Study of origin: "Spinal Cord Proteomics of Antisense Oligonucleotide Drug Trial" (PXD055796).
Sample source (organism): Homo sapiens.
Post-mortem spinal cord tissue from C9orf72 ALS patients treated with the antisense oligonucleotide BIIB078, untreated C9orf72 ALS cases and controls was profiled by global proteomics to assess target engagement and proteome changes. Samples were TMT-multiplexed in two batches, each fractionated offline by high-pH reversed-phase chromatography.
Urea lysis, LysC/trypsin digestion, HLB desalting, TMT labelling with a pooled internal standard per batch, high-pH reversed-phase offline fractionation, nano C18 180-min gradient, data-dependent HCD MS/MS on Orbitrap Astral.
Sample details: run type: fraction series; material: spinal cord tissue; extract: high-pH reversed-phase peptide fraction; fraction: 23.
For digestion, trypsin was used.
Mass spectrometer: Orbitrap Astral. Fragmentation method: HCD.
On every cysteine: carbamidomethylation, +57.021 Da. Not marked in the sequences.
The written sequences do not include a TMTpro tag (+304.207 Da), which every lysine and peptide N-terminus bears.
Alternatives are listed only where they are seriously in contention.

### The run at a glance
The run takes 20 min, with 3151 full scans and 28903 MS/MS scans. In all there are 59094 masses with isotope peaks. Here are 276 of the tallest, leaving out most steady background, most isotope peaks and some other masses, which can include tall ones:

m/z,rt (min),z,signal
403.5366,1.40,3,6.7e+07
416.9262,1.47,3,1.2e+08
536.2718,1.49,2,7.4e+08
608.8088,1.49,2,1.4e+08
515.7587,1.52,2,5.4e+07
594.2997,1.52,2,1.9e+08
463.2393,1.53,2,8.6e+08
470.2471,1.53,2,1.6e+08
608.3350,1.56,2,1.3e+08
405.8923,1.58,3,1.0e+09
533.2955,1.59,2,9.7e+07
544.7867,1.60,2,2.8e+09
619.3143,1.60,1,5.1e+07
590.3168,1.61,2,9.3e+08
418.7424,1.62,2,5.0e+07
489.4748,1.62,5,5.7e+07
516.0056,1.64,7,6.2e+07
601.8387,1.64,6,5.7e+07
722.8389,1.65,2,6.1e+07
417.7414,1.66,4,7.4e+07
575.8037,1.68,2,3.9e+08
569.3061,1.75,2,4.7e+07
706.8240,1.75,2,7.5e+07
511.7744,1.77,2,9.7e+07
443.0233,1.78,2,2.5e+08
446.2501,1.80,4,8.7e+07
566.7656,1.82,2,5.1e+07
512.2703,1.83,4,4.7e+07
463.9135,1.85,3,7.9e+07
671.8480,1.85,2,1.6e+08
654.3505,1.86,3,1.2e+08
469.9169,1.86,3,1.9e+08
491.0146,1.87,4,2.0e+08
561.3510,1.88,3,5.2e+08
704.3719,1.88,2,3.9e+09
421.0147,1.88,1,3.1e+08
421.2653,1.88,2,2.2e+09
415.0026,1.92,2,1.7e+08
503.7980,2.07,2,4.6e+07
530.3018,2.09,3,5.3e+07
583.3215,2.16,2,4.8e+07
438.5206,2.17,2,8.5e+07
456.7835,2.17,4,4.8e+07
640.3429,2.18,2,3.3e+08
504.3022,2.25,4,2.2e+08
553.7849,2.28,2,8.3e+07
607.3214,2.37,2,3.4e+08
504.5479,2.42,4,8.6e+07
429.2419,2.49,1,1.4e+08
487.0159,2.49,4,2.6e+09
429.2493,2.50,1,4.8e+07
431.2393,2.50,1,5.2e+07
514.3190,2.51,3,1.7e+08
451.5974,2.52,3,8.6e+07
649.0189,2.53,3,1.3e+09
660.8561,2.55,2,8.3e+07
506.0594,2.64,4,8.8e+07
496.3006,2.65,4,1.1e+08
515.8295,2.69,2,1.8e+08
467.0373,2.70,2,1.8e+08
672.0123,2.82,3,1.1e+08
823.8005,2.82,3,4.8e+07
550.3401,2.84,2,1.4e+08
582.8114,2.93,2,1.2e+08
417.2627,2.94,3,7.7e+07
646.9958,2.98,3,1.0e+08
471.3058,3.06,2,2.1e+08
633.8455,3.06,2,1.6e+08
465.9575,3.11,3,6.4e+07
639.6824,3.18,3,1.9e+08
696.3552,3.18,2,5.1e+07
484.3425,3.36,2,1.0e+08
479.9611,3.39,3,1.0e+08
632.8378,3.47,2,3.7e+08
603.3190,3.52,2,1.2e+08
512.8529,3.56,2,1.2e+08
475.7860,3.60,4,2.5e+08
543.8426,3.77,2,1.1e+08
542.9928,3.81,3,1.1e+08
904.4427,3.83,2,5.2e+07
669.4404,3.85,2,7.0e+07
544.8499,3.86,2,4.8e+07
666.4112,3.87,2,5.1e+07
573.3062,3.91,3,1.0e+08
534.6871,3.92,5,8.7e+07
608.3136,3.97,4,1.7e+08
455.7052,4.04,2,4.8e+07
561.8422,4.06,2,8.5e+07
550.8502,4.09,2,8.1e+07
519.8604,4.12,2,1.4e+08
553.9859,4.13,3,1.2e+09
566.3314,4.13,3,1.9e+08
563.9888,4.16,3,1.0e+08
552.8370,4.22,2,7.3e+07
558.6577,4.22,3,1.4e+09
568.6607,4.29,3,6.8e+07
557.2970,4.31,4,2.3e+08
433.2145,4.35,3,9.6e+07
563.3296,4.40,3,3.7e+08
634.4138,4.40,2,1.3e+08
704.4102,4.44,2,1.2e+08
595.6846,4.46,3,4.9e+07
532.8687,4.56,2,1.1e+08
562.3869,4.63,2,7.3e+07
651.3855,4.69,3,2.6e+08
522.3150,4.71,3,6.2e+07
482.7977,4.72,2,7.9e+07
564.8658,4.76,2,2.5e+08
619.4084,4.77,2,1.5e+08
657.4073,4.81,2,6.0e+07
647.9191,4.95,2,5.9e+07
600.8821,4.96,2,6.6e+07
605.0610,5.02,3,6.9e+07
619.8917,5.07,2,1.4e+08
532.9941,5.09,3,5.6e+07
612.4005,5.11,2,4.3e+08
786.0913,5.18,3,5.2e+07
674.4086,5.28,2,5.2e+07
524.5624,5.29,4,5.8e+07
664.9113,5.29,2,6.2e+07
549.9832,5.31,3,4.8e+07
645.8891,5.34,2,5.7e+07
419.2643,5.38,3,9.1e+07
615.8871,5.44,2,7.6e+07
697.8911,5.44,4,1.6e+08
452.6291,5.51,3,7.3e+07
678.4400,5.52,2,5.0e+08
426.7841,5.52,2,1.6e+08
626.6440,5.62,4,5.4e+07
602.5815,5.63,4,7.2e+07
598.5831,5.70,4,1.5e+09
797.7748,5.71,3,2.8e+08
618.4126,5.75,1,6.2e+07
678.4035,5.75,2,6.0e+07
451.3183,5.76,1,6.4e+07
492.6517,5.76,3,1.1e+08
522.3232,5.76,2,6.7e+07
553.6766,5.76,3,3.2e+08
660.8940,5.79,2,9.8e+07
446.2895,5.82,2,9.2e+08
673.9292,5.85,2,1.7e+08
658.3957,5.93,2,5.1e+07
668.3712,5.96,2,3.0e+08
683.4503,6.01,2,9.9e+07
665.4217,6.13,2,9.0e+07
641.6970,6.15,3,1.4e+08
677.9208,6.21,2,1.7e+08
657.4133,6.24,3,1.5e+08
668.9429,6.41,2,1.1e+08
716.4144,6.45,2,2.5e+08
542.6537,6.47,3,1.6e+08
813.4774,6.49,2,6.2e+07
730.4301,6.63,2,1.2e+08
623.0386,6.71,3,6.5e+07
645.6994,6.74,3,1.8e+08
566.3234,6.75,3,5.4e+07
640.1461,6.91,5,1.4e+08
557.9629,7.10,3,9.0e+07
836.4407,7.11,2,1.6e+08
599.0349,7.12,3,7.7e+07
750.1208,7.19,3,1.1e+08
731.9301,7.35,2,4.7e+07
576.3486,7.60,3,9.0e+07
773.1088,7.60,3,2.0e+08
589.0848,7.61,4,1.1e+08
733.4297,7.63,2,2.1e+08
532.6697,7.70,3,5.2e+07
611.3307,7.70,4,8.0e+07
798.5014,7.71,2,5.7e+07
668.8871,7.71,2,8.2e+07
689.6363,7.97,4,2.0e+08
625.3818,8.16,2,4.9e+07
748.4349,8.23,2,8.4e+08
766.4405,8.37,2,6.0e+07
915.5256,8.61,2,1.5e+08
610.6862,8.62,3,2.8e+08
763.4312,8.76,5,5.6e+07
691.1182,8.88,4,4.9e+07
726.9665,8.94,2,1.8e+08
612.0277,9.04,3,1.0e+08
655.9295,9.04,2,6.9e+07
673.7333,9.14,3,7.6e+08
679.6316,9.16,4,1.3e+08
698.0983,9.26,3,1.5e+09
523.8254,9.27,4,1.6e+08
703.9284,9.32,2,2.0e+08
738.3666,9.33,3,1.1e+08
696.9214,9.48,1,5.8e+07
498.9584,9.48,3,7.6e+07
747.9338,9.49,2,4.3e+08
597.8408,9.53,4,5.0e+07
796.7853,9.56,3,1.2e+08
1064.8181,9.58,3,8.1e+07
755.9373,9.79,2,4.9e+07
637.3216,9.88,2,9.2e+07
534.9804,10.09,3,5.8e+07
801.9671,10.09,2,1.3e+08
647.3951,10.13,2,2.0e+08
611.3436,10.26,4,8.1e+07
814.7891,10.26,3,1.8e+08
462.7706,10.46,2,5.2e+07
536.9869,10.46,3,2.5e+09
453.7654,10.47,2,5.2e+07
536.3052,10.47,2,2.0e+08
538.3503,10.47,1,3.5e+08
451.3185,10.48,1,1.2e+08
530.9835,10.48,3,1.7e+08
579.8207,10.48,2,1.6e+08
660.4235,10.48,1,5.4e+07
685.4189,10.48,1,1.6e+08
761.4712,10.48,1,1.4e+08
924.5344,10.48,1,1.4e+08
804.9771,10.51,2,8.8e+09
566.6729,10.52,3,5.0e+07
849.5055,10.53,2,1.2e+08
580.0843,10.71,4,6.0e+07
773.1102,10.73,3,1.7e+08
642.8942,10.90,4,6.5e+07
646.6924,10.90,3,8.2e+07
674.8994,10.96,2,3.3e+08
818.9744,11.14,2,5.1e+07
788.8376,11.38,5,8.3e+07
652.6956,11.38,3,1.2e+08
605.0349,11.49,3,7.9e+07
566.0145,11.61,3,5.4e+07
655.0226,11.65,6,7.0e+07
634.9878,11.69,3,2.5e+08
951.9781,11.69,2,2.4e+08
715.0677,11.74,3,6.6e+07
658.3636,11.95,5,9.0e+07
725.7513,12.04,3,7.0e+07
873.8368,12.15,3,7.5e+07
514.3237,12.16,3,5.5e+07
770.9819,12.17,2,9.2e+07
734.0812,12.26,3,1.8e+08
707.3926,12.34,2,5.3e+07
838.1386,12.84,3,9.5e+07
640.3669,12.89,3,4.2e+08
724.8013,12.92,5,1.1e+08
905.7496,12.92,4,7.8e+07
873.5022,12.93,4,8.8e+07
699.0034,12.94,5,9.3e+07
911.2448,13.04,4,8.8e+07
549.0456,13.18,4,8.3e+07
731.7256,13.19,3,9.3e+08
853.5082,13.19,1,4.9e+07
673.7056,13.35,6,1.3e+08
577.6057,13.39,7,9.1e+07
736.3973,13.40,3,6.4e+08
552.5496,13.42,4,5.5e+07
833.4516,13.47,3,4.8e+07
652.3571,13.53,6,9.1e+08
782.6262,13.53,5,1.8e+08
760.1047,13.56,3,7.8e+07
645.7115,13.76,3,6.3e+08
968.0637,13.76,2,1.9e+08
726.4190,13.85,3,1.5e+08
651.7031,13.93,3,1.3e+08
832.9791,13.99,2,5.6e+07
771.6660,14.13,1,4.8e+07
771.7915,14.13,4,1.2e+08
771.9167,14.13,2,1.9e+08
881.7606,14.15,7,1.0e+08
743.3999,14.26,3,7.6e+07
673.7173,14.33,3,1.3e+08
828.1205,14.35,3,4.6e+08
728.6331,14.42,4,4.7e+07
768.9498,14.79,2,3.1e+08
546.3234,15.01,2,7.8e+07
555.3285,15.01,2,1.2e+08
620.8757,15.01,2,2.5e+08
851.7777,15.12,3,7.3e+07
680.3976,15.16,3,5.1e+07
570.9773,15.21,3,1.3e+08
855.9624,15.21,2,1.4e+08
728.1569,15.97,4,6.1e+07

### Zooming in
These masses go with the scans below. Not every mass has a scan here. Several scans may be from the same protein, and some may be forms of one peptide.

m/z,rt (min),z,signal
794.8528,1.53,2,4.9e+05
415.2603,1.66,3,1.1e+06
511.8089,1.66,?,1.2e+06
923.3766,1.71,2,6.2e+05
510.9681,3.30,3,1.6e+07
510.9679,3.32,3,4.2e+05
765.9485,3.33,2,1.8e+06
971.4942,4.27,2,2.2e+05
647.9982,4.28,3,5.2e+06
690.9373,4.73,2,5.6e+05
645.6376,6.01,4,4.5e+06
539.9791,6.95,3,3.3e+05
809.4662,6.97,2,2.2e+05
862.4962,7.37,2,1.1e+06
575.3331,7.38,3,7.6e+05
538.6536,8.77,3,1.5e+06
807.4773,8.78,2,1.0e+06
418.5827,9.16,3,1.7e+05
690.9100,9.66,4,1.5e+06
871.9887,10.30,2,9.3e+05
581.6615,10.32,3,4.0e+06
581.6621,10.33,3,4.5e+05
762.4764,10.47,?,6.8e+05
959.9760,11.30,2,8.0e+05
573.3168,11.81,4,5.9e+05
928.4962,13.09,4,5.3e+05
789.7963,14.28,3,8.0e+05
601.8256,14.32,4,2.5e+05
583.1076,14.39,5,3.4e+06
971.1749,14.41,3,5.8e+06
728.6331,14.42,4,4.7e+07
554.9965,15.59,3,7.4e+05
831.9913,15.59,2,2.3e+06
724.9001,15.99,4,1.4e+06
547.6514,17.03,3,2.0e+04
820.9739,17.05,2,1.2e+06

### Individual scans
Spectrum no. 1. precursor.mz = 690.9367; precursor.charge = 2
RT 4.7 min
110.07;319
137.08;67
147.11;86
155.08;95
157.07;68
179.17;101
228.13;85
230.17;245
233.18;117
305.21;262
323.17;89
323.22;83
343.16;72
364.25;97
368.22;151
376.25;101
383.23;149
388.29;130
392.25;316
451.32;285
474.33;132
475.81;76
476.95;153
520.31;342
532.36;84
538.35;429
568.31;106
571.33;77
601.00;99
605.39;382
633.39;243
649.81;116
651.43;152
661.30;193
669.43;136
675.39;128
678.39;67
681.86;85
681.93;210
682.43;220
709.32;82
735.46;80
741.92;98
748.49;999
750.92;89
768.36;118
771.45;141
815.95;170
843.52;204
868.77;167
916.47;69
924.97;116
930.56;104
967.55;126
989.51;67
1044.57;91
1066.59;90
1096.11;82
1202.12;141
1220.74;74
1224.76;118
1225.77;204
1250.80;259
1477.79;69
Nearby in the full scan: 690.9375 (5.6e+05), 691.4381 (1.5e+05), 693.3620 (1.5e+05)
Fragment annotation: y1 +K = 451.32 | y2 +S = 538.35 | y3 +L = 651.43 | y4 +P = 748.49 | b1 +S = 392.25 | b2 +Q = 520.31 | b3 +I = 633.39 | b5 +PL = 843.52 | b6 +S = 930.56 | a1 = 364.25 | a3 = 605.39 | precursor-H2O^2+ = 681.93 | precursor-NH3^2+ = 682.43 | cleaved tag = 305.21
Peptide call: SQIPLSK (very high)
Protein: X-ray repair cross-complementing protein 5 (XRCC5, P13010)

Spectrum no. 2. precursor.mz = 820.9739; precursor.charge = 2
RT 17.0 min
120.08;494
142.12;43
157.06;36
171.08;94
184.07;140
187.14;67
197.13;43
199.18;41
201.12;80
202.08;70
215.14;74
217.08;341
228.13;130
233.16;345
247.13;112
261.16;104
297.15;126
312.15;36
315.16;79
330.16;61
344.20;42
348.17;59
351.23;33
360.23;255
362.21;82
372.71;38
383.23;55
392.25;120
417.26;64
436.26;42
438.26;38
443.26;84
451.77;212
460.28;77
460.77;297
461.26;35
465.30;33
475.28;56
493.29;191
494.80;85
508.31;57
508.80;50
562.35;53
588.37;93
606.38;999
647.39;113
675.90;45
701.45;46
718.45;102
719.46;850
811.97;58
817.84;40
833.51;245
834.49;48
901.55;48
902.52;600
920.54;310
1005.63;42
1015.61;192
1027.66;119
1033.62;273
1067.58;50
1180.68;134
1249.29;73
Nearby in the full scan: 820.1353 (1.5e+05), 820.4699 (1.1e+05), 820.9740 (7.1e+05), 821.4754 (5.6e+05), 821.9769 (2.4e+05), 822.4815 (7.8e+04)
Fragment annotation: y2 +DL = 247.13 | y3 +T = 348.17 | y4 +L = 461.26 | b1 +S = 392.25 | b2 +T = 493.29 | b3 +L = 606.38 | b4 +I = 719.46 | b5 +N = 833.51 | b6 +S = 920.54 | b7 +L = 1033.62 | b8 +F = 1180.68 | y3-H2O = 330.16 | y4-H2O = 443.26 | b2-H2O = 475.28 | b3-H2O = 588.37 | b4-H2O = 701.45 | b6-H2O = 902.52 | b7-H2O = 1015.61 | a2 = 465.30 | a7 = 1005.63 | precursor-H2O^2+ = 811.97 | internal NS-H2O = 184.07 | internal TL-CO = 187.14 | internal TL-H2O = 197.13 | internal SL = 201.12 | internal NS = 202.08 | internal TL = 215.14 | internal TD = 217.08 | internal IN = 228.13 | internal LF-CO = 233.16 | internal LF = 261.16 | internal INS-H2O = 297.15 | internal INS = 315.16 | internal FLT-H2O = 344.20 | internal FLT = 362.21 | imm(F) = 120.08
Peptide call: STLINSLFLTDL (very high)
Protein: Septin-7 (SEPTIN7, Q16181) (or a close relative)

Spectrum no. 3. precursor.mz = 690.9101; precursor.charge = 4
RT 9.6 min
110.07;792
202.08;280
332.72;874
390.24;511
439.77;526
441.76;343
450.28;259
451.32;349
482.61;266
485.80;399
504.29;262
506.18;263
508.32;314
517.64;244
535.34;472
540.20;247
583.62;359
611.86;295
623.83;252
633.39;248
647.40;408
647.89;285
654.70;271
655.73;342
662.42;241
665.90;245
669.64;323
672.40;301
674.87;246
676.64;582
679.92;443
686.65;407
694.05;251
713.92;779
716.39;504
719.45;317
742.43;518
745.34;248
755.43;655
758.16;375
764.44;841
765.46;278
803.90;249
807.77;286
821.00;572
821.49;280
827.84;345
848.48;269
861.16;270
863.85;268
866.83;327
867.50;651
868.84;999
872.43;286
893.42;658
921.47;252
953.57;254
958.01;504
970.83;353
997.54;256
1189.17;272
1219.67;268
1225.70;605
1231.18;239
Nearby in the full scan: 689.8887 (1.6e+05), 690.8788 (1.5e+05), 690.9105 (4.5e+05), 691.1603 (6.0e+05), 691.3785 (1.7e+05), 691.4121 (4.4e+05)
Fragment annotation: y3^2+ +GKR = 332.72 | y4^2+ +N(deam) = 390.24 | y5^2+ +V = 439.77 | y6^2+ +E = 504.29 | b5^2+ = 450.28 | b6^2+ +A = 485.80 | b7^2+ +V = 535.34 | b11^2+ = 713.92 | b12^2+ +T = 764.44 | b3-NH3 = 672.40 | b6-NH3 = 953.57 | b10-H2O^2+ = 647.89 | b12-H2O^2+ = 755.43 | precursor-NH3^4+ = 686.65
Peptide call: DRLPLAVVGSNTIIEVN(deam)GKR (very high)
Protein: Septin-7 (SEPTIN7, Q16181)

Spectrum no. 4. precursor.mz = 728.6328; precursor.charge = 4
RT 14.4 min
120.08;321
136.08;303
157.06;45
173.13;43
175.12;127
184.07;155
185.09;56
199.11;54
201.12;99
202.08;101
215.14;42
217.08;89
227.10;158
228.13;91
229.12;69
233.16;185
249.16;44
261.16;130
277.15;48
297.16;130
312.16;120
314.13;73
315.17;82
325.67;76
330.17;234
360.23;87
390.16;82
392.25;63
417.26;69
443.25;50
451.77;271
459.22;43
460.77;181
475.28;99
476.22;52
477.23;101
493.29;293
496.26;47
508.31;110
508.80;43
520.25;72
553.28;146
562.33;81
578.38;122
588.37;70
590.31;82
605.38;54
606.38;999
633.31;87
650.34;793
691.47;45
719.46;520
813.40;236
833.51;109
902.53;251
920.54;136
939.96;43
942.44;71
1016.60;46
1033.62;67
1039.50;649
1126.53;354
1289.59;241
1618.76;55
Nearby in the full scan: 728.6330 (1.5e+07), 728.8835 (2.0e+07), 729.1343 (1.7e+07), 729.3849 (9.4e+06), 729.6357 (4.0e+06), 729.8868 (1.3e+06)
Against scan 2, this peptide measures about 1270.57 Da heavier. The peaks in common include scan 2's b1, b2, b3, b4, b5, b6 and b7. Shifted by that mass: that scan's y3 to 1618.76 (y14 here).
Fragment annotation: y1 +R = 175.12 | y4 +PSH = 496.26 | y5 +G = 553.28 | y6 +P = 650.34 | y6^2+ = 325.67 | y7 +Y = 813.40 | y8 +E = 942.44 | y9 +P = 1039.50 | y9^2+ = 520.25 | y10 +S = 1126.53 | y11 +Y = 1289.59 | y14 +TDL = 1618.76 | y16^2+ +FL = 939.96 | b1 +S = 392.25 | b2 +T = 493.29 | b3 +L = 606.38 | b4 +I = 719.46 | b5 +N = 833.51 | b6 +S = 920.54 | b7 +L = 1033.62 | y6-NH3 = 633.31 | b2-H2O = 475.28 | b3-H2O = 588.37 | b6-H2O = 902.53 | b7-NH3 = 1016.60 | a3 = 578.38 | a4 = 691.47 | internal SL-CO = 173.13 | internal NS-H2O = 184.07 | internal SP = 185.09 | internal PE-CO = 199.11 | internal SL = 201.12 | internal NS = 202.08 | internal TL = 215.14 | internal TD = 217.08 | internal PE = 227.10 | internal IN = 228.13 | internal DL = 229.12 | internal LF-CO = 233.16 | internal LF = 261.16 | internal INS-H2O = 297.16 | internal LTD-H2O = 312.16 | internal SPE = 314.13 | internal INS = 315.17 | internal LTD = 330.17 | internal PEY = 390.16 | internal LTDL = 443.25 | internal PGPSH = 476.22 | internal FLTD = 477.23 | imm(F) = 120.08 | imm(Y) = 136.08
Peptide call: STLINSLFLTDLYSPEYPGPSHR (very high)
Protein: Septin-7 (SEPTIN7, Q16181)

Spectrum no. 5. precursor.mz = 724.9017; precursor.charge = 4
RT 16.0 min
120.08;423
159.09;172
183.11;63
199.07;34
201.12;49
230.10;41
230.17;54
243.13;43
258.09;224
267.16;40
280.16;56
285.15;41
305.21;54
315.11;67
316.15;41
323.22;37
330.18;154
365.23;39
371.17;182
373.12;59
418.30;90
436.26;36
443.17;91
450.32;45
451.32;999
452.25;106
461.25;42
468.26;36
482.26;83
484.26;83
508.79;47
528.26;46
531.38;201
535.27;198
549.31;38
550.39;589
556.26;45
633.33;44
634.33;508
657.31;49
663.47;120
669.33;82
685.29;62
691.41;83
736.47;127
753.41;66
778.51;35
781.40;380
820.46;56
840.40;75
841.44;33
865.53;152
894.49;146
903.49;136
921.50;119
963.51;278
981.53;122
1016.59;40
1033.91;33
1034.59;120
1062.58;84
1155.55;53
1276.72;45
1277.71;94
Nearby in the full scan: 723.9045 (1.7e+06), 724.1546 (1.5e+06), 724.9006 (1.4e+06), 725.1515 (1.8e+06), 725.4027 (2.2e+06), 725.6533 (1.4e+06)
Fragment annotation: y1 +K = 451.32 | y2 +V = 550.39 | y3 +W = 736.47 | b1 +L = 418.30 | b2 +L = 531.38 | b3 +C = 691.41 | b4 +E = 820.46 | b5 +T = 921.50 | b6 +L = 1034.59 | b8 +LE = 1276.72 | y10-H2O^2+ = 753.41 | b5-H2O = 903.49 | internal PGC = 315.11 | internal PGCQ = 443.17 | internal PGCQL = 556.26 | internal PGCQLE = 685.29 | imm(W) = 159.09 | cleaved tag = 305.21
Peptide call: LLCETLLEPGCQLESLWVK (very high)
Protein: Ribonuclease inhibitor (RNH1, P13489)

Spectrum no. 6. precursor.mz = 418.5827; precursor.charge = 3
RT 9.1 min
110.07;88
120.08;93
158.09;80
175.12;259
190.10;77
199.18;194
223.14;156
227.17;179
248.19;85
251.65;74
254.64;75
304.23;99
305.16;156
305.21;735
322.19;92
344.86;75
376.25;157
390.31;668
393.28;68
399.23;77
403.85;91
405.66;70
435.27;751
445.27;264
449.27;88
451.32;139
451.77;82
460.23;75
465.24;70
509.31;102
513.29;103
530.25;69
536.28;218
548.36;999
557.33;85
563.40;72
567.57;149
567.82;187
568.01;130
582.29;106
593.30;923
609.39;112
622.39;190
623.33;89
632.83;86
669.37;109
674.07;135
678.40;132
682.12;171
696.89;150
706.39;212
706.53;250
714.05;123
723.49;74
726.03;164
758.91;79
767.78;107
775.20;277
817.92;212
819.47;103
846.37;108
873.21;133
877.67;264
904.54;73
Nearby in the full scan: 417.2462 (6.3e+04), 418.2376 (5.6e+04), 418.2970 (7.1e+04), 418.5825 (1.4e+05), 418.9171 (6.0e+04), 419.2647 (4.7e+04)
Fragment annotation: y1 +R = 175.12 | y2 +F = 322.19 | y3 +I = 435.27 | y4 +I = 548.36 | b1 +A = 376.25 | b2 +C = 536.28 | b3 +G = 593.30 | b4 +L = 706.39 | b5 +I = 819.47 | y1-NH3 = 158.09 | y2-NH3 = 305.16 | a4 = 678.40 | imm(F) = 120.08 | cleaved tag = 305.21
Peptide call: ACGLIIFR (very high)
Protein: Bis(5'-nucleosyl)-tetraphosphatase [asymmetrical] (NUDT2, P50583)

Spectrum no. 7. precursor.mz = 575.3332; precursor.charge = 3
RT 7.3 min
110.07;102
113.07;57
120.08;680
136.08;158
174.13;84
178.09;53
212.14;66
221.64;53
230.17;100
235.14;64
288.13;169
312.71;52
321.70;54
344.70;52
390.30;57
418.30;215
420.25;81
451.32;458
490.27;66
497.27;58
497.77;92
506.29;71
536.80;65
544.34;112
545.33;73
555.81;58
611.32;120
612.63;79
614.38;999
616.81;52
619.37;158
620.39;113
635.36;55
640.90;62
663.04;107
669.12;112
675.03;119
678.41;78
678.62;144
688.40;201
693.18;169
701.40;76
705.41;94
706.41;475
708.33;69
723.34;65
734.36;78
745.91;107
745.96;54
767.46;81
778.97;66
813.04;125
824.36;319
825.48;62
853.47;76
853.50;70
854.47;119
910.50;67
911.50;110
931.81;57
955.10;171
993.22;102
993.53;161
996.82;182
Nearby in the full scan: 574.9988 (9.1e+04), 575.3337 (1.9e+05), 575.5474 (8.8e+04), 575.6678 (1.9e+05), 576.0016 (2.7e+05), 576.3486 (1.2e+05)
Fragment annotation: y1 +K = 451.32 | y2 +Y = 614.38 | b1 +I = 418.30 | b4 +GSG = 619.37 | b5 +S = 706.41 | b6 +F = 853.47 | b7 +G = 910.50 | y5-H2O = 853.50 | b3-H2O = 544.34 | b5-H2O = 688.40 | b8-H2O = 993.53 | a1 = 390.30 | a5 = 678.41 | a6 = 825.48 | imm(F) = 120.08 | imm(Y) = 136.08
Peptide call: IGSGSFGTVYK (very high)
Protein: Serine/threonine-protein kinase B-raf (BRAF, P15056) (or a close relative)

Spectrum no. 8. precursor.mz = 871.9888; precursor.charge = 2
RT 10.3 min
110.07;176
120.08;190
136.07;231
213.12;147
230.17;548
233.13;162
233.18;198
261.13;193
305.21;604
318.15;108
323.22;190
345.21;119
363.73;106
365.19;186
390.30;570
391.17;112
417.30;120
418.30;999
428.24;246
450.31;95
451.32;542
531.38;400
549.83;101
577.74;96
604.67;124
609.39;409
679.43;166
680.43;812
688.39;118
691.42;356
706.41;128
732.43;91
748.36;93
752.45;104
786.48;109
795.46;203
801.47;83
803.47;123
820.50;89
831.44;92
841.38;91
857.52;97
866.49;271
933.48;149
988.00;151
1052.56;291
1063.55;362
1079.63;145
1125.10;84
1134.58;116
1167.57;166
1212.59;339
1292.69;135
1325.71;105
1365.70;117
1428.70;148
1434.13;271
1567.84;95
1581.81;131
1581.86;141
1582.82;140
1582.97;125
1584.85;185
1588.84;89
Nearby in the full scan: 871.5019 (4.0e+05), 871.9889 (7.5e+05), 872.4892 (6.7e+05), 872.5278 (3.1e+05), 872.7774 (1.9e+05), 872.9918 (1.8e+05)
Fragment annotation: y1 +K = 451.32 | y3 +GT = 609.39 | y4 +A = 680.43 | y5 +D = 795.46 | y6 +A = 866.49 | y7 +W = 1052.56 | y8 +C = 1212.59 | y9 +L = 1325.71 | b1 +L = 418.30 | b2 +L = 531.38 | b3 +C = 691.42 | b6 +WAD = 1063.55 | b7 +A = 1134.58 | a1 = 390.30 | cleaved tag = 305.21
Peptide call: LLCWADAGTK (very high)
Protein: Nidogen-2 (NID2, Q14112)

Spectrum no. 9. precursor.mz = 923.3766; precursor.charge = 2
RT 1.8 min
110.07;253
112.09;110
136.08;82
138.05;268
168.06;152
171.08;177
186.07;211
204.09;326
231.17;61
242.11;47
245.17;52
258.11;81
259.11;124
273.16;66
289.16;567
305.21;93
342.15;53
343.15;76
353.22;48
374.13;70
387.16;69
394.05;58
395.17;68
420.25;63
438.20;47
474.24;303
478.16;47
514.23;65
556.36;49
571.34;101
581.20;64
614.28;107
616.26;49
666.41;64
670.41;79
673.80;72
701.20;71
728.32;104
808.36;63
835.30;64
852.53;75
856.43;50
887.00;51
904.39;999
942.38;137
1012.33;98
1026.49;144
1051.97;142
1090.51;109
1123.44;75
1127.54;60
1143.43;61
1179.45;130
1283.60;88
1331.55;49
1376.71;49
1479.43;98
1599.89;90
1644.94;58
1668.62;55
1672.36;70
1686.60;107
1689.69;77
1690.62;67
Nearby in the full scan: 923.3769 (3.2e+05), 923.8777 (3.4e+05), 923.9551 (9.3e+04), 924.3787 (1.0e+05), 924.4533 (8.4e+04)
Fragment annotation: y3 +GGR = 289.16 | y9 = 904.39 | y11 +CD = 1179.45 | b5 = 942.38 | y4-NH3 = 387.16 | y5-H2O = 514.23 | y8-H2O^2+ = 395.17 | cleaved tag = 305.21
Peptide call: SCDCDPMGSQDGGR (low)
Protein: Laminin subunit beta-2 (LAMB2, P55268), if the peptide is right

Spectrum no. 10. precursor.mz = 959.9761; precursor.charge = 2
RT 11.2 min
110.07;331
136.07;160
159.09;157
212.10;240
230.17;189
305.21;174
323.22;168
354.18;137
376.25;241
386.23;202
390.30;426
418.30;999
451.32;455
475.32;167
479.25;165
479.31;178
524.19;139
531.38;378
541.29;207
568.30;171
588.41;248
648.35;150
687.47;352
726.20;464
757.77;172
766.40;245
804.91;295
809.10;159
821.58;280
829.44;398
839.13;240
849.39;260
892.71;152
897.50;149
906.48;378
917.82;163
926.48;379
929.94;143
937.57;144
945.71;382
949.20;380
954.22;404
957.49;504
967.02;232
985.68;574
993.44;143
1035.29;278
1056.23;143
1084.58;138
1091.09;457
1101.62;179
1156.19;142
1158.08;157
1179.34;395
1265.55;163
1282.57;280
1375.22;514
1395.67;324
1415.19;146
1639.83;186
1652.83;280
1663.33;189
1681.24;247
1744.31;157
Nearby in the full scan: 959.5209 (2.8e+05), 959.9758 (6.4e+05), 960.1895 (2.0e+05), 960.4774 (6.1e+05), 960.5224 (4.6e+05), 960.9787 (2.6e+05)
Fragment annotation: none
Peptide call: unassigned

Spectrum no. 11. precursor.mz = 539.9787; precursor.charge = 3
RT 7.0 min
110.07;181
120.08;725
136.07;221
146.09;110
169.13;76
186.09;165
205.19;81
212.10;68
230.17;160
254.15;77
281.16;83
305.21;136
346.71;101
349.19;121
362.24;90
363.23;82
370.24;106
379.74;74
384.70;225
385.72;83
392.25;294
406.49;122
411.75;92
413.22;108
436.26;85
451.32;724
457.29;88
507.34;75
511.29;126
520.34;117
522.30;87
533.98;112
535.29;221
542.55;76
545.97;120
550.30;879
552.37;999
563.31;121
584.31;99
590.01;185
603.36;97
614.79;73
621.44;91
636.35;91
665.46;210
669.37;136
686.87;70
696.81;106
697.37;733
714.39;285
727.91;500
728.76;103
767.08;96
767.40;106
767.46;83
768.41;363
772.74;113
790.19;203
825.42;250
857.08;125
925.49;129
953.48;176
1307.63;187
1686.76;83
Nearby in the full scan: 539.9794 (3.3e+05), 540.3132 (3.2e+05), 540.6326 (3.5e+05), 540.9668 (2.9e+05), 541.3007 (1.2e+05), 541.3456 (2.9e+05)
Fragment annotation: y1 +K = 451.32 | y2 +T = 552.37 | y3 +L = 665.46 | b1 +G = 362.24 | b3 +GM = 550.30 | b4 +F = 697.37 | b5 +A = 768.41 | b6 +G = 825.42 | b7 +Q = 953.48 | a3 = 522.30 | a4 = 669.37 | a7 = 925.49 | precursor-H2O^3+ = 533.98 | internal GQ = 186.09 | imm(F) = 120.08 | cleaved tag = 305.21
Peptide call: GGMFAGQLTK (very high)
Protein: Lysophosphatidic acid phosphatase type 6 (ACP6, Q9NPH0)

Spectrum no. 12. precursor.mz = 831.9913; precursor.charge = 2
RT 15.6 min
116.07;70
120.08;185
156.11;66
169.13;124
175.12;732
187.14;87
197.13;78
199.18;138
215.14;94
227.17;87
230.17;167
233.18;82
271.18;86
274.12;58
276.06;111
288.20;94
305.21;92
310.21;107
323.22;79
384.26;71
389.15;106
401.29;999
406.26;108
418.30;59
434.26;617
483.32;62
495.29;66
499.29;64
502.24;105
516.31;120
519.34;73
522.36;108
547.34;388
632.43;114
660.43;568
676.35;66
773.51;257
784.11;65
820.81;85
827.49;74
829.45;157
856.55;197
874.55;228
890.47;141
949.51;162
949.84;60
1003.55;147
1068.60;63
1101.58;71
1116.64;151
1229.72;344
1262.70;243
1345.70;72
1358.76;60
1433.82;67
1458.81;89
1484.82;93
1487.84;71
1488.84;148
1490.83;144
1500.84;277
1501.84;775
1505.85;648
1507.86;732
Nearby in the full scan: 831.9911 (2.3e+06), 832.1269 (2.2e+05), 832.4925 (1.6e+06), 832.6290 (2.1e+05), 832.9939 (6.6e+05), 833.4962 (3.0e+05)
Fragment annotation: y1 +R = 175.12 | y2 +I = 288.20 | y3 +L = 401.29 | y4 +D = 516.31 | y5 +C = 676.35 | y7 +TL = 890.47 | y8 +L = 1003.55 | y9 +I = 1116.64 | y10 +L = 1229.72 | b1 +E = 434.26 | b2 +L = 547.34 | b3 +I = 660.43 | b4 +L = 773.51 | b5 +T = 874.55 | b8 +LCD = 1262.70 | b10 +LI = 1488.84 | y2-NH3 = 271.18 | y3-NH3 = 384.26 | y4-NH3 = 499.29 | b5-H2O = 856.55 | a1 = 406.26 | a2 = 519.34 | a3 = 632.43 | internal LT-CO = 187.14 | internal LT-H2O = 197.13 | internal LI-CO = 199.18 | internal LT = 215.14 | internal LI = 227.17 | internal LC = 274.12 | internal CD = 276.06 | internal LCD = 389.15 | cleaved tag = 305.21
Peptide call: ELILTLCDLIR (very high)
Protein: Enoyl-[acyl-carrier-protein] reductase, mitochondrial (MECR, Q9BV79)

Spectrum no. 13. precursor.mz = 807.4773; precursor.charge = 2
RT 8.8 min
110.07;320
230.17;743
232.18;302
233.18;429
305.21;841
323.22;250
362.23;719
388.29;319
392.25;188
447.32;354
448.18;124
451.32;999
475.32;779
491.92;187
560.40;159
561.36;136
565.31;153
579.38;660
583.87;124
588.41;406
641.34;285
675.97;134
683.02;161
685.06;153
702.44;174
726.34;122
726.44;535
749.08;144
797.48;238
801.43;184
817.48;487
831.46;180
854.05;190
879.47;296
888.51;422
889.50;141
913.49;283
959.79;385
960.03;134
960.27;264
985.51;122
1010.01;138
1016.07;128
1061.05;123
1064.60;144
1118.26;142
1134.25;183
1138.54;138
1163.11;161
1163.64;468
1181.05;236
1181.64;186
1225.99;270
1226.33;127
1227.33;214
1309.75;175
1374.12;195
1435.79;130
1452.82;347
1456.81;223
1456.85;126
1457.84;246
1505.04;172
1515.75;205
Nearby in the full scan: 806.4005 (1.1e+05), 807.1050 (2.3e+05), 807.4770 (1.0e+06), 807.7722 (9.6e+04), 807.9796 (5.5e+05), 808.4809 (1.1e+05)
Fragment annotation: y1 +K = 451.32 | y2 +Q = 579.38 | y3 +F = 726.44 | y4 +A = 797.48 | b1 +G = 362.23 | b2 +L = 475.32 | b3 +L = 588.41 | b4 +N = 702.44 | b5 +D = 817.48 | b6 +A = 888.51 | b8 +FQ = 1163.64 | y2-H2O = 561.36 | a2 = 447.32 | a3 = 560.40 | internal NDAF = 448.18 | cleaved tag = 305.21
Peptide call: GLLNDAFQK (very high)
Protein: Bifunctional epoxide hydrolase 2 (EPHX2, P34913)

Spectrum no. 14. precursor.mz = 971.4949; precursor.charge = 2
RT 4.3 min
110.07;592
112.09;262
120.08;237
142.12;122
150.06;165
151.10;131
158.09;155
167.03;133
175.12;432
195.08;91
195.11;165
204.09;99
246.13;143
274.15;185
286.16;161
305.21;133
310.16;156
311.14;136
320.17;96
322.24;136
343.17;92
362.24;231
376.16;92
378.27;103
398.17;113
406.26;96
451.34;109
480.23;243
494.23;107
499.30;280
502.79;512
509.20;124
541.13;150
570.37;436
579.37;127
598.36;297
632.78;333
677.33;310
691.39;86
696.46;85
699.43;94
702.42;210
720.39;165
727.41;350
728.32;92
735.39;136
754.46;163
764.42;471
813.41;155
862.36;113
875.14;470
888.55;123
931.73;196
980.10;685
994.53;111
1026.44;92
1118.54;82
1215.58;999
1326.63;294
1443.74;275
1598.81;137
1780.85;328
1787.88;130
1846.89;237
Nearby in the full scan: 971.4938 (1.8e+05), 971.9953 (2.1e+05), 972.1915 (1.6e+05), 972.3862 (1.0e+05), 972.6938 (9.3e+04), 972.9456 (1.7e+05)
Fragment annotation: y1 +R = 175.12 | y6 = 702.42 | y10 = 1118.54 | y11 +P = 1215.58 | b1 +G = 362.24 | b2 +H = 499.30 | b3 +V = 598.36 | b4 +E = 727.41 | b10^2+ = 677.33 | y1-NH3 = 158.09 | y12-H2O = 1326.63 | a3 = 570.37 | imm(H) = 110.07 | imm(R-NH3) = 112.09 | cleaved tag = 305.21
Peptide call: GHVEPGEDDLETALR (very high)
Protein: Bis(5'-nucleosyl)-tetraphosphatase [asymmetrical] (NUDT2, P50583)

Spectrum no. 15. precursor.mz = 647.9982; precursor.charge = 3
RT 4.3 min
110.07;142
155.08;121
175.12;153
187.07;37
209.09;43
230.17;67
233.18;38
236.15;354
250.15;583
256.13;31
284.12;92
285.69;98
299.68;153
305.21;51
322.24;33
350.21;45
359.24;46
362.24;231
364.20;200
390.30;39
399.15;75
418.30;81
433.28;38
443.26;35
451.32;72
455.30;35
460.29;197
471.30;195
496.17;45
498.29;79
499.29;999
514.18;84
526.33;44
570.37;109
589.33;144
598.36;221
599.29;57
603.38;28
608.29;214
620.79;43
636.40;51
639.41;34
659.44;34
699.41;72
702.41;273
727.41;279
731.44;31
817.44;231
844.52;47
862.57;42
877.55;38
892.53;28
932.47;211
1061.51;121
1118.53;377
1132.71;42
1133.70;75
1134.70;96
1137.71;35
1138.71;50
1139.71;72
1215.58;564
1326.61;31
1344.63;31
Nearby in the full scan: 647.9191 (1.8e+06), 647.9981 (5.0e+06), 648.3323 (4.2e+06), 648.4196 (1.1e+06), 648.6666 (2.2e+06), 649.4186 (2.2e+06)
The same neutral mass as scan 14, at another charge and at about the same time. Recurring here: scan 14's b1, b2, b3, b4, y1, y6, y10 and y11.
Fragment annotation: y1 +R = 175.12 | y3 +AL = 359.24 | y4 +T = 460.29 | y5 +E = 589.33 | y6 +L = 702.41 | y7 +D = 817.44 | y8 +D = 932.47 | y9 +E = 1061.51 | y10 +G = 1118.53 | y11 +P = 1215.58 | y11^2+ = 608.29 | y12 +E = 1344.63 | b1 +G = 362.24 | b2 +H = 499.29 | b2^2+ = 250.15 | b3 +V = 598.36 | b3^2+ = 299.68 | b4 +E = 727.41 | b4^2+ = 364.20 | b9^2+ = 620.79 | y4-NH3 = 443.26 | y11-H2O^2+ = 599.29 | y12-H2O = 1326.61 | a2 = 471.30 | a3 = 570.37 | a4 = 699.41 | internal PG = 155.08 | internal GE = 187.07 | internal EPG = 284.12 | internal PGED = 399.15 | internal PGEDD = 514.18 | imm(H) = 110.07 | cleaved tag = 305.21
Peptide call: GHVEPGEDDLETALR (very high)
Protein: Bis(5'-nucleosyl)-tetraphosphatase [asymmetrical] (NUDT2, P50583)

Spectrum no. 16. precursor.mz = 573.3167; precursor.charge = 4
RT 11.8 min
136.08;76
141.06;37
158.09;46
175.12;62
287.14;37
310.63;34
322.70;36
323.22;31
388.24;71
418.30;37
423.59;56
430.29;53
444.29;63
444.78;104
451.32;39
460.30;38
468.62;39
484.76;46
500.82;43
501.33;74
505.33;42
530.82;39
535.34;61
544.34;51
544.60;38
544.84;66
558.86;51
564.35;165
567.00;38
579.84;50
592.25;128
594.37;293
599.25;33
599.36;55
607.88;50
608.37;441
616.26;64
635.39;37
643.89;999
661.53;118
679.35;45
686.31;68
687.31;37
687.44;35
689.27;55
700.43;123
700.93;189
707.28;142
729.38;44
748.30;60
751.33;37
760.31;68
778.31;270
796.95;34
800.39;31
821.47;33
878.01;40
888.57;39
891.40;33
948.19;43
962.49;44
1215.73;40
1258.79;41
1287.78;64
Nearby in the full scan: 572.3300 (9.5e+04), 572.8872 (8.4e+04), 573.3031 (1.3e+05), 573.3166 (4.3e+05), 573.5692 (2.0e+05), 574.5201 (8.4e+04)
Fragment annotation: y1 +R = 175.12 | y5 = 592.25 | y6 +D = 707.28 | y7 +A = 778.31 | y8 +L = 891.40 | b5^2+ = 444.29 | b6^2+ +I = 500.82 | b7^2+ +S = 544.34 | b9 +GA = 1215.73 | b9^2+ = 608.37 | b10^2+ +A = 643.89 | b11^2+ +L = 700.43 | y1-NH3 = 158.09 | y6-H2O = 689.27 | y7-H2O = 760.31 | b7-H2O^2+ = 535.34 | b9-H2O^2+ = 599.36 | internal SGAA = 287.14 | b7^2+ 13C = 544.84 | b11^2+ 13C = 700.93
Peptide call: RLEAIISGAALLADSSCT(-h2o)R (very low); alternatively RLEAIISGAALLADS(-h2o)SCTR (very low); alternatively RLEAIISGAALLADSS(-h2o)CTR (very low)
The peaks do not settle the modification site.
Protein: Catenin alpha-3 (CTNNA3, Q9UI47)

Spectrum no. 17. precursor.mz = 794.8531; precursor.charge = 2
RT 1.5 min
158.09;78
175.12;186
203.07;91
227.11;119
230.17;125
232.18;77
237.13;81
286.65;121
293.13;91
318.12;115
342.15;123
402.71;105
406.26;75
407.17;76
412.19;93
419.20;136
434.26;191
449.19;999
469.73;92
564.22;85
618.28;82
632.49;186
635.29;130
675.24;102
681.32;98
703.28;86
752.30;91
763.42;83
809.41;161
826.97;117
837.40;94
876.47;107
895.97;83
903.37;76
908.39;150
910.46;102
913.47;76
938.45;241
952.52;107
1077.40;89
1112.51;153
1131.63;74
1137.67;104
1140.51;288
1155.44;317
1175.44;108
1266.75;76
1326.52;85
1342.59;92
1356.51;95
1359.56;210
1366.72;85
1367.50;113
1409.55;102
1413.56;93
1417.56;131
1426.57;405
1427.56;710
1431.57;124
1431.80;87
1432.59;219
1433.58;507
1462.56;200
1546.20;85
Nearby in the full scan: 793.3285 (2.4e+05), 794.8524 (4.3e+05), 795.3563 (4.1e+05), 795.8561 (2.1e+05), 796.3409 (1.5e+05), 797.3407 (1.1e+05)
Fragment annotation: y1 +R = 175.12 | y3 +NC = 449.19 | y4 +D = 564.22 | y6 +TS = 752.30 | y8 +GV = 908.39 | y10 +SC = 1155.44 | b1 +E = 434.26 | b3 +SC = 681.32 | b5 +GV = 837.40 | b6 +T = 938.45 | b8 +SD = 1140.51 | y1-NH3 = 158.09 | y2-NH3 = 318.12 | a1 = 406.26 | a5 = 809.41 | a6 = 910.46 | a8 = 1112.51
Peptide call: ESCGVTSDNCR (very high)
Protein: Ribonuclease inhibitor (RNH1, P13489)

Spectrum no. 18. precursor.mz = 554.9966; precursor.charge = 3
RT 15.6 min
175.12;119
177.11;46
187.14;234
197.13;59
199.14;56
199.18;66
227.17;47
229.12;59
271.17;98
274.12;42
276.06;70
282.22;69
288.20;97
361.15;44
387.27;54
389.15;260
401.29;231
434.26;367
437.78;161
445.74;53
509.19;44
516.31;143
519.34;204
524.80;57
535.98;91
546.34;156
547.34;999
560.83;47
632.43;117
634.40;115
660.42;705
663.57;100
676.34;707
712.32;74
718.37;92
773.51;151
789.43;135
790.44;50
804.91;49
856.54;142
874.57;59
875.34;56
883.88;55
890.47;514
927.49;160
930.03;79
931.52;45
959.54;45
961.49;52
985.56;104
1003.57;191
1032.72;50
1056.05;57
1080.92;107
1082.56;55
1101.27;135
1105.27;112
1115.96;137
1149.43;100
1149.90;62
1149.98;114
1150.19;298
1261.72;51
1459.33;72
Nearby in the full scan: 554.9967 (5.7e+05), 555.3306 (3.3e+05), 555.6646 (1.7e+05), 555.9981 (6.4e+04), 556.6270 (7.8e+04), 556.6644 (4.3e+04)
The same neutral mass as scan 12, at another charge and at about the same time. Recurring here: scan 12's b5, y1, y2, y3, y4, y5, y7 and y8.
Fragment annotation: y1 +R = 175.12 | y2 +I = 288.20 | y3 +L = 401.29 | y4 +D = 516.31 | y5 +C = 676.34 | y6 +L = 789.43 | y7 +T = 890.47 | y7^2+ = 445.74 | y8 +L = 1003.57 | b1 +E = 434.26 | b2 +L = 547.34 | b3 +I = 660.42 | b4 +L = 773.51 | b5 +T = 874.57 | y2-NH3 = 271.17 | y8-H2O = 985.56 | b5-H2O = 856.54 | a2 = 519.34 | a3 = 632.43 | internal LI-CO = 199.18 | internal LI = 227.17 | internal DL = 229.12 | internal CD = 276.06 | internal LCD = 389.15
Peptide call: ELILTLCDLIR (very high)
Protein: Enoyl-[acyl-carrier-protein] reductase, mitochondrial (MECR, Q9BV79)

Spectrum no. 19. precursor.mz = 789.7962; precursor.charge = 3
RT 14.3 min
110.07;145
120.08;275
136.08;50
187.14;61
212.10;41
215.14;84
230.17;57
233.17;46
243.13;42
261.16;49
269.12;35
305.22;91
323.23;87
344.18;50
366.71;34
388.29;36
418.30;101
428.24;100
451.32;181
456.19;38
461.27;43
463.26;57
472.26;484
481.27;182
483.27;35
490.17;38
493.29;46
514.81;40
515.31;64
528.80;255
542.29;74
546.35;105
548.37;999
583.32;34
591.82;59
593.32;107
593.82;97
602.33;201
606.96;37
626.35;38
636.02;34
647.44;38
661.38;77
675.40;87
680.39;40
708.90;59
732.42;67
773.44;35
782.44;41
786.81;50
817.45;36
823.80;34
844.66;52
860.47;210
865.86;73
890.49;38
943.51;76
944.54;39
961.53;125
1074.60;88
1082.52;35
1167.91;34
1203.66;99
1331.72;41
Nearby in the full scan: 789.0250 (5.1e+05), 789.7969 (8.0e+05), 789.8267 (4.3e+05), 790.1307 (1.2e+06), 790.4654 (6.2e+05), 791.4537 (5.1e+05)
Fragment annotation: y1 +K = 451.32 | y2 +P = 548.37 | y3 +V = 647.44 | b1 +L = 418.30 | b2 +Q = 546.35 | b3 +E = 675.40 | b4 +G = 732.42 | b5 +Q = 860.47 | b6 +T = 961.53 | b7 +L = 1074.60 | b8 +E = 1203.66 | b6-H2O = 943.51 | internal TL-CO = 187.14 | internal TL = 215.14 | internal LE = 243.13 | internal FL = 261.16 | internal TLE = 344.18 | imm(F) = 120.08
Peptide call: LQEGQTLEFLVASVPK (very high)
Protein: Laminin subunit beta-2 (LAMB2, P55268)

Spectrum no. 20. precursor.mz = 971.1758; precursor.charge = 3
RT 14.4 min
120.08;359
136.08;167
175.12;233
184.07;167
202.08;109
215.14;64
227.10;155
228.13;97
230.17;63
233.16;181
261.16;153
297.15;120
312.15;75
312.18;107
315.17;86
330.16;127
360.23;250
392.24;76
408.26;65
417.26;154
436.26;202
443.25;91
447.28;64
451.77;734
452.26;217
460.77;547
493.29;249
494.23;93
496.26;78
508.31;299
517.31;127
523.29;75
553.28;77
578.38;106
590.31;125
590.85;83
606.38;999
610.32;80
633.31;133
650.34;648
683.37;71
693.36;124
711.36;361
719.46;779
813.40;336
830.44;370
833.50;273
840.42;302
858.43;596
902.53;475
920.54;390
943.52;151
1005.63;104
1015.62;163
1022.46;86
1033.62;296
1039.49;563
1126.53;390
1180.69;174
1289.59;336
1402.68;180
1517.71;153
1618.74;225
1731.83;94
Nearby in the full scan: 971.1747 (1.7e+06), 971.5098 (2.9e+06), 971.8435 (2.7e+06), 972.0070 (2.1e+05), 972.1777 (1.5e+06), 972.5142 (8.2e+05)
Same neutral mass as scan 4, at another charge and at about the same time. The peaks in common include scan 4's y4, y5, y6, y7, y9, y10, y11 and y14.
Fragment annotation: y1 +R = 175.12 | y2 +H = 312.18 | y4 +PS = 496.26 | y5 +G = 553.28 | y6 +P = 650.34 | y7 +Y = 813.40 | y9 +PE = 1039.49 | y10 +S = 1126.53 | y11 +Y = 1289.59 | y12 +L = 1402.68 | y13 +D = 1517.71 | y14 +T = 1618.74 | y15 +L = 1731.83 | b1 +S = 392.24 | b2 +T = 493.29 | b3 +L = 606.38 | b4 +I = 719.46 | b5 +N = 833.50 | b6 +S = 920.54 | b7 +L = 1033.62 | b8 +F = 1180.69 | y6-NH3 = 633.31 | y9-NH3 = 1022.46 | b6-H2O = 902.53 | b7-H2O = 1015.62 | a3 = 578.38 | a7 = 1005.63 | internal NS-H2O = 184.07 | internal NS = 202.08 | internal TL = 215.14 | internal PE = 227.10 | internal IN = 228.13 | internal LF-CO = 233.16 | internal LF = 261.16 | internal INS-H2O = 297.15 | internal LTD-H2O = 312.15 | internal INS = 315.17 | internal LTD = 330.16 | internal LTDL = 443.25 | imm(F) = 120.08 | imm(Y) = 136.08
Peptide call: STLINSLFLTDLYSPEYPGPSHR (very high)
Protein: Septin-7 (SEPTIN7, Q16181)

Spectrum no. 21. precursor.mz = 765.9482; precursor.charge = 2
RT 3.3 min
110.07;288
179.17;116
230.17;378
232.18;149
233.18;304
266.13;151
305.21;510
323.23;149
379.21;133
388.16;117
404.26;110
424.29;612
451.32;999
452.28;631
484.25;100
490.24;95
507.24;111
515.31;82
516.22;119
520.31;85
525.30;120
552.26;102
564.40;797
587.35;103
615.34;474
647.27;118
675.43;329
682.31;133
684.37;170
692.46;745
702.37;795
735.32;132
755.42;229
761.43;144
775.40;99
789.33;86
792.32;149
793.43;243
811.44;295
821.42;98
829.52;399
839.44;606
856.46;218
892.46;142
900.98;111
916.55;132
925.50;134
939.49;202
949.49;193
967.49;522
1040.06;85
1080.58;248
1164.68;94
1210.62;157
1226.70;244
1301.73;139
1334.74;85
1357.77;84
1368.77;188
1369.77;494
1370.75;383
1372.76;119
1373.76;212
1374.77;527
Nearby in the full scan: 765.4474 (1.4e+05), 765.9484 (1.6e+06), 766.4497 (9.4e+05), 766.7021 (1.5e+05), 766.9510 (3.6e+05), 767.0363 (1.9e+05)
Fragment annotation: y1 +K = 451.32 | y2 +L = 564.40 | y3 +Q = 692.46 | y4 +H = 829.52 | y5 +S = 916.55 | b1 +F = 452.28 | b2 +Y = 615.34 | b3 +S = 702.37 | b4 +H = 839.44 | b5 +Q = 967.49 | b5^2+ = 484.25 | b6 +L = 1080.58 | y3-NH3 = 675.43 | b3-H2O = 684.37 | b4-H2O = 821.42 | b5-H2O = 949.49 | a1 = 424.29 | a2 = 587.35 | a4 = 811.44 | a5 = 939.49 | internal HQ = 266.13 | internal HQL = 379.21 | internal YSH = 388.16 | internal YSHQ = 516.22 | imm(H) = 110.07 | cleaved tag = 305.21
Peptide call: FYSHQLK (very high)
Protein: Catenin alpha-3 (CTNNA3, Q9UI47)

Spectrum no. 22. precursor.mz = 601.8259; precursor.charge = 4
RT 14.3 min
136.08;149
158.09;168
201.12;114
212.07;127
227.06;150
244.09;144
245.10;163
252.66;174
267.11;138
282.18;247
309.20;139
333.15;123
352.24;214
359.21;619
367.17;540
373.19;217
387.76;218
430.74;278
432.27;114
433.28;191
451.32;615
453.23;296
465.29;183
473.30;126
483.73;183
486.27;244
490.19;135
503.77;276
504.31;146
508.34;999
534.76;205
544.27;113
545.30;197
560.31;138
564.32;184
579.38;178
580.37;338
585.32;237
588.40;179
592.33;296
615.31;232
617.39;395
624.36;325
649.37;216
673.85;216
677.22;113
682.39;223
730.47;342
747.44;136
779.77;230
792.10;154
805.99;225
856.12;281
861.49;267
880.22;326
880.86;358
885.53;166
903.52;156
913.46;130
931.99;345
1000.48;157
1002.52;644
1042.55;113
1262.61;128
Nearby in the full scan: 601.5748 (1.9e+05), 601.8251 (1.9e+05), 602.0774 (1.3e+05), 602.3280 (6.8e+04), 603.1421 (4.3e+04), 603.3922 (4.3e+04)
Fragment annotation: y1 +K = 451.32 | y2 +G = 508.34 | y3 +A = 579.38 | b1 +Q = 433.28 | b2 +A = 504.31 | b3 +L = 617.39 | imm(Y) = 136.08
Peptide call: QALQDLLSEYMNNAGK selected as M+1 (high)
Protein: Catenin alpha-3 (CTNNA3, Q9UI47)

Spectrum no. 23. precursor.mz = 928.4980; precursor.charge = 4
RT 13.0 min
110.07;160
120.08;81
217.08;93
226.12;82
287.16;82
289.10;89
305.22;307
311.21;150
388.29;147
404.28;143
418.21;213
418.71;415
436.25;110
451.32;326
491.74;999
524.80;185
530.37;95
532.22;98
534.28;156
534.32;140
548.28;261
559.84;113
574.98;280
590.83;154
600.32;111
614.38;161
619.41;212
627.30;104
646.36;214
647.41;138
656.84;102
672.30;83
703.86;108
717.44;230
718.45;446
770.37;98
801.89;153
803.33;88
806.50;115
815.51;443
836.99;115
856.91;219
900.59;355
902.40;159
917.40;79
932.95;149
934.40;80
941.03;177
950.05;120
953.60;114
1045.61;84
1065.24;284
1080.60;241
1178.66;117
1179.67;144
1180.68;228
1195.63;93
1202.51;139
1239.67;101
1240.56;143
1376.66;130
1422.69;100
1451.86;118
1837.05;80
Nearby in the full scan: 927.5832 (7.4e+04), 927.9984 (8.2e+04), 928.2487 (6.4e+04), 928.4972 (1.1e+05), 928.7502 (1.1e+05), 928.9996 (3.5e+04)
Fragment annotation: y1 +K = 451.32 | y2 +Y = 614.38 | y7 = 1178.66 | b1 +M = 436.25 | b2^2+ +H = 287.16 | b4^2+ +FD = 418.21 | b5^2+ +F = 491.74 | b6^2+ +L = 548.28 | b11^2+ = 856.91 | y11-NH3^2+ = 941.03 | b9-H2O^2+ = 703.86 | imm(H) = 110.07 | imm(F) = 120.08 | b4^2+ 13C = 418.71 | y7 13C = 1179.67 | y7 13C2 = 1180.68
Peptide call: MHFDFLIESCQVGMVKPEPQIYK selected as M+2 (high)
Protein: Bifunctional epoxide hydrolase 2 (EPHX2, P34913)

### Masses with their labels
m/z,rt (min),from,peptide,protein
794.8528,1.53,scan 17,ESCGVTSDNCR,RNH1
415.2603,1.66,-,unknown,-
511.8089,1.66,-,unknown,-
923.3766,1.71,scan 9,SCDCDPMGSQDGGR (uncertain),"LAMB2, if the peptide is right"
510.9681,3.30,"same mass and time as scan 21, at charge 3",FYSHQLK,CTNNA3
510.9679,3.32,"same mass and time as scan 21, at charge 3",FYSHQLK,CTNNA3
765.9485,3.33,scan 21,FYSHQLK,CTNNA3
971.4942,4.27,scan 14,GHVEPGEDDLETALR,NUDT2
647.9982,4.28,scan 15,GHVEPGEDDLETALR,NUDT2
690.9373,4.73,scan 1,SQIPLSK,XRCC5
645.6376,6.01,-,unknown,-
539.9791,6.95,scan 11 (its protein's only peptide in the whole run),GGMFAGQLTK,ACP6 (rests on one peptide)
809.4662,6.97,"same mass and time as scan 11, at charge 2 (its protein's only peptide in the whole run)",GGMFAGQLTK,ACP6 (rests on one peptide)
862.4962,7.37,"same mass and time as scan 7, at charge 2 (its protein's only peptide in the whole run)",IGSGSFGTVYK,BRAF (or a close relative) (rests on one peptide)
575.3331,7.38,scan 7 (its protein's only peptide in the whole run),IGSGSFGTVYK,BRAF (or a close relative) (rests on one peptide)
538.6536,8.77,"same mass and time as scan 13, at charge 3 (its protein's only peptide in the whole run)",GLLNDAFQK,EPHX2 (rests on one peptide)
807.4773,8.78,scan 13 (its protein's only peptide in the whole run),GLLNDAFQK,EPHX2 (rests on one peptide)
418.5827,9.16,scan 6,ACGLIIFR,NUDT2
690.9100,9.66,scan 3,DRLPLAVVGSNTIIEVN(deam)GKR,SEPTIN7
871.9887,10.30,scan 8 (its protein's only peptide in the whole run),LLCWADAGTK,NID2 (rests on one peptide)
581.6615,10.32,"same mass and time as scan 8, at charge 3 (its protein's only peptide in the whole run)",LLCWADAGTK,NID2 (rests on one peptide)
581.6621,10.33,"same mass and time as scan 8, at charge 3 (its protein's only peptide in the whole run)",LLCWADAGTK,NID2 (rests on one peptide)
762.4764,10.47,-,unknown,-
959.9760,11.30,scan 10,unknown,-
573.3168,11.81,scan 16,RLEAIISGAALLADSSCT(-h2o)R (site uncertain),CTNNA3
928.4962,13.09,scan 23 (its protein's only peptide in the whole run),MHFDFLIESCQVGMVKPEPQIYK selected as M+2,EPHX2 (rests on one peptide)
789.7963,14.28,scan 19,LQEGQTLEFLVASVPK,LAMB2
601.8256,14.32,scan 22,QALQDLLSEYMNNAGK selected as M+1,CTNNA3
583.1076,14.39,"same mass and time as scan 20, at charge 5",STLINSLFLTDLYSPEYPGPSHR,SEPTIN7
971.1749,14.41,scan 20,STLINSLFLTDLYSPEYPGPSHR,SEPTIN7
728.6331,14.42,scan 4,STLINSLFLTDLYSPEYPGPSHR,SEPTIN7
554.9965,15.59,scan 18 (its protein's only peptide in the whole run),ELILTLCDLIR,MECR (rests on one peptide)
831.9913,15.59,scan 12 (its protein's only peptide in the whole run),ELILTLCDLIR,MECR (rests on one peptide)
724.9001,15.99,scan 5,LLCETLLEPGCQLESLWVK,RNH1
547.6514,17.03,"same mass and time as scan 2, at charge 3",STLINSLFLTDL,SEPTIN7 (or a close relative)
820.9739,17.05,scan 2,STLINSLFLTDL,SEPTIN7 (or a close relative)

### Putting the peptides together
- Scans 2, 3, 4 and 20: 3 peptides of Septin-7 (SEPTIN7, Q16181). These scans cover residues 64-86 and 242-261 of its 437 residues. 1 of the peptides could also come from a close relative.
- Scans 5 and 17: 2 peptides of Ribonuclease inhibitor (RNH1, P13489). These scans cover residues 207-217 and 303-321 of its 461 residues.
- Scans 6, 14 and 15: 2 peptides of Bis(5'-nucleosyl)-tetraphosphatase [asymmetrical] (NUDT2, P50583). These scans cover residues 5-12 and 43-57 of its 147 residues.
- Scans 13 and 23: 2 peptides of Bifunctional epoxide hydrolase 2 (EPHX2, P34913). These scans cover residues 35-43 and 145-167 of its 555 residues.
- Scans 16, 21 and 22: 3 peptides of Catenin alpha-3 (CTNNA3, Q9UI47). These scans cover residues 303-321, 337-352 and 774-780 of its 895 residues.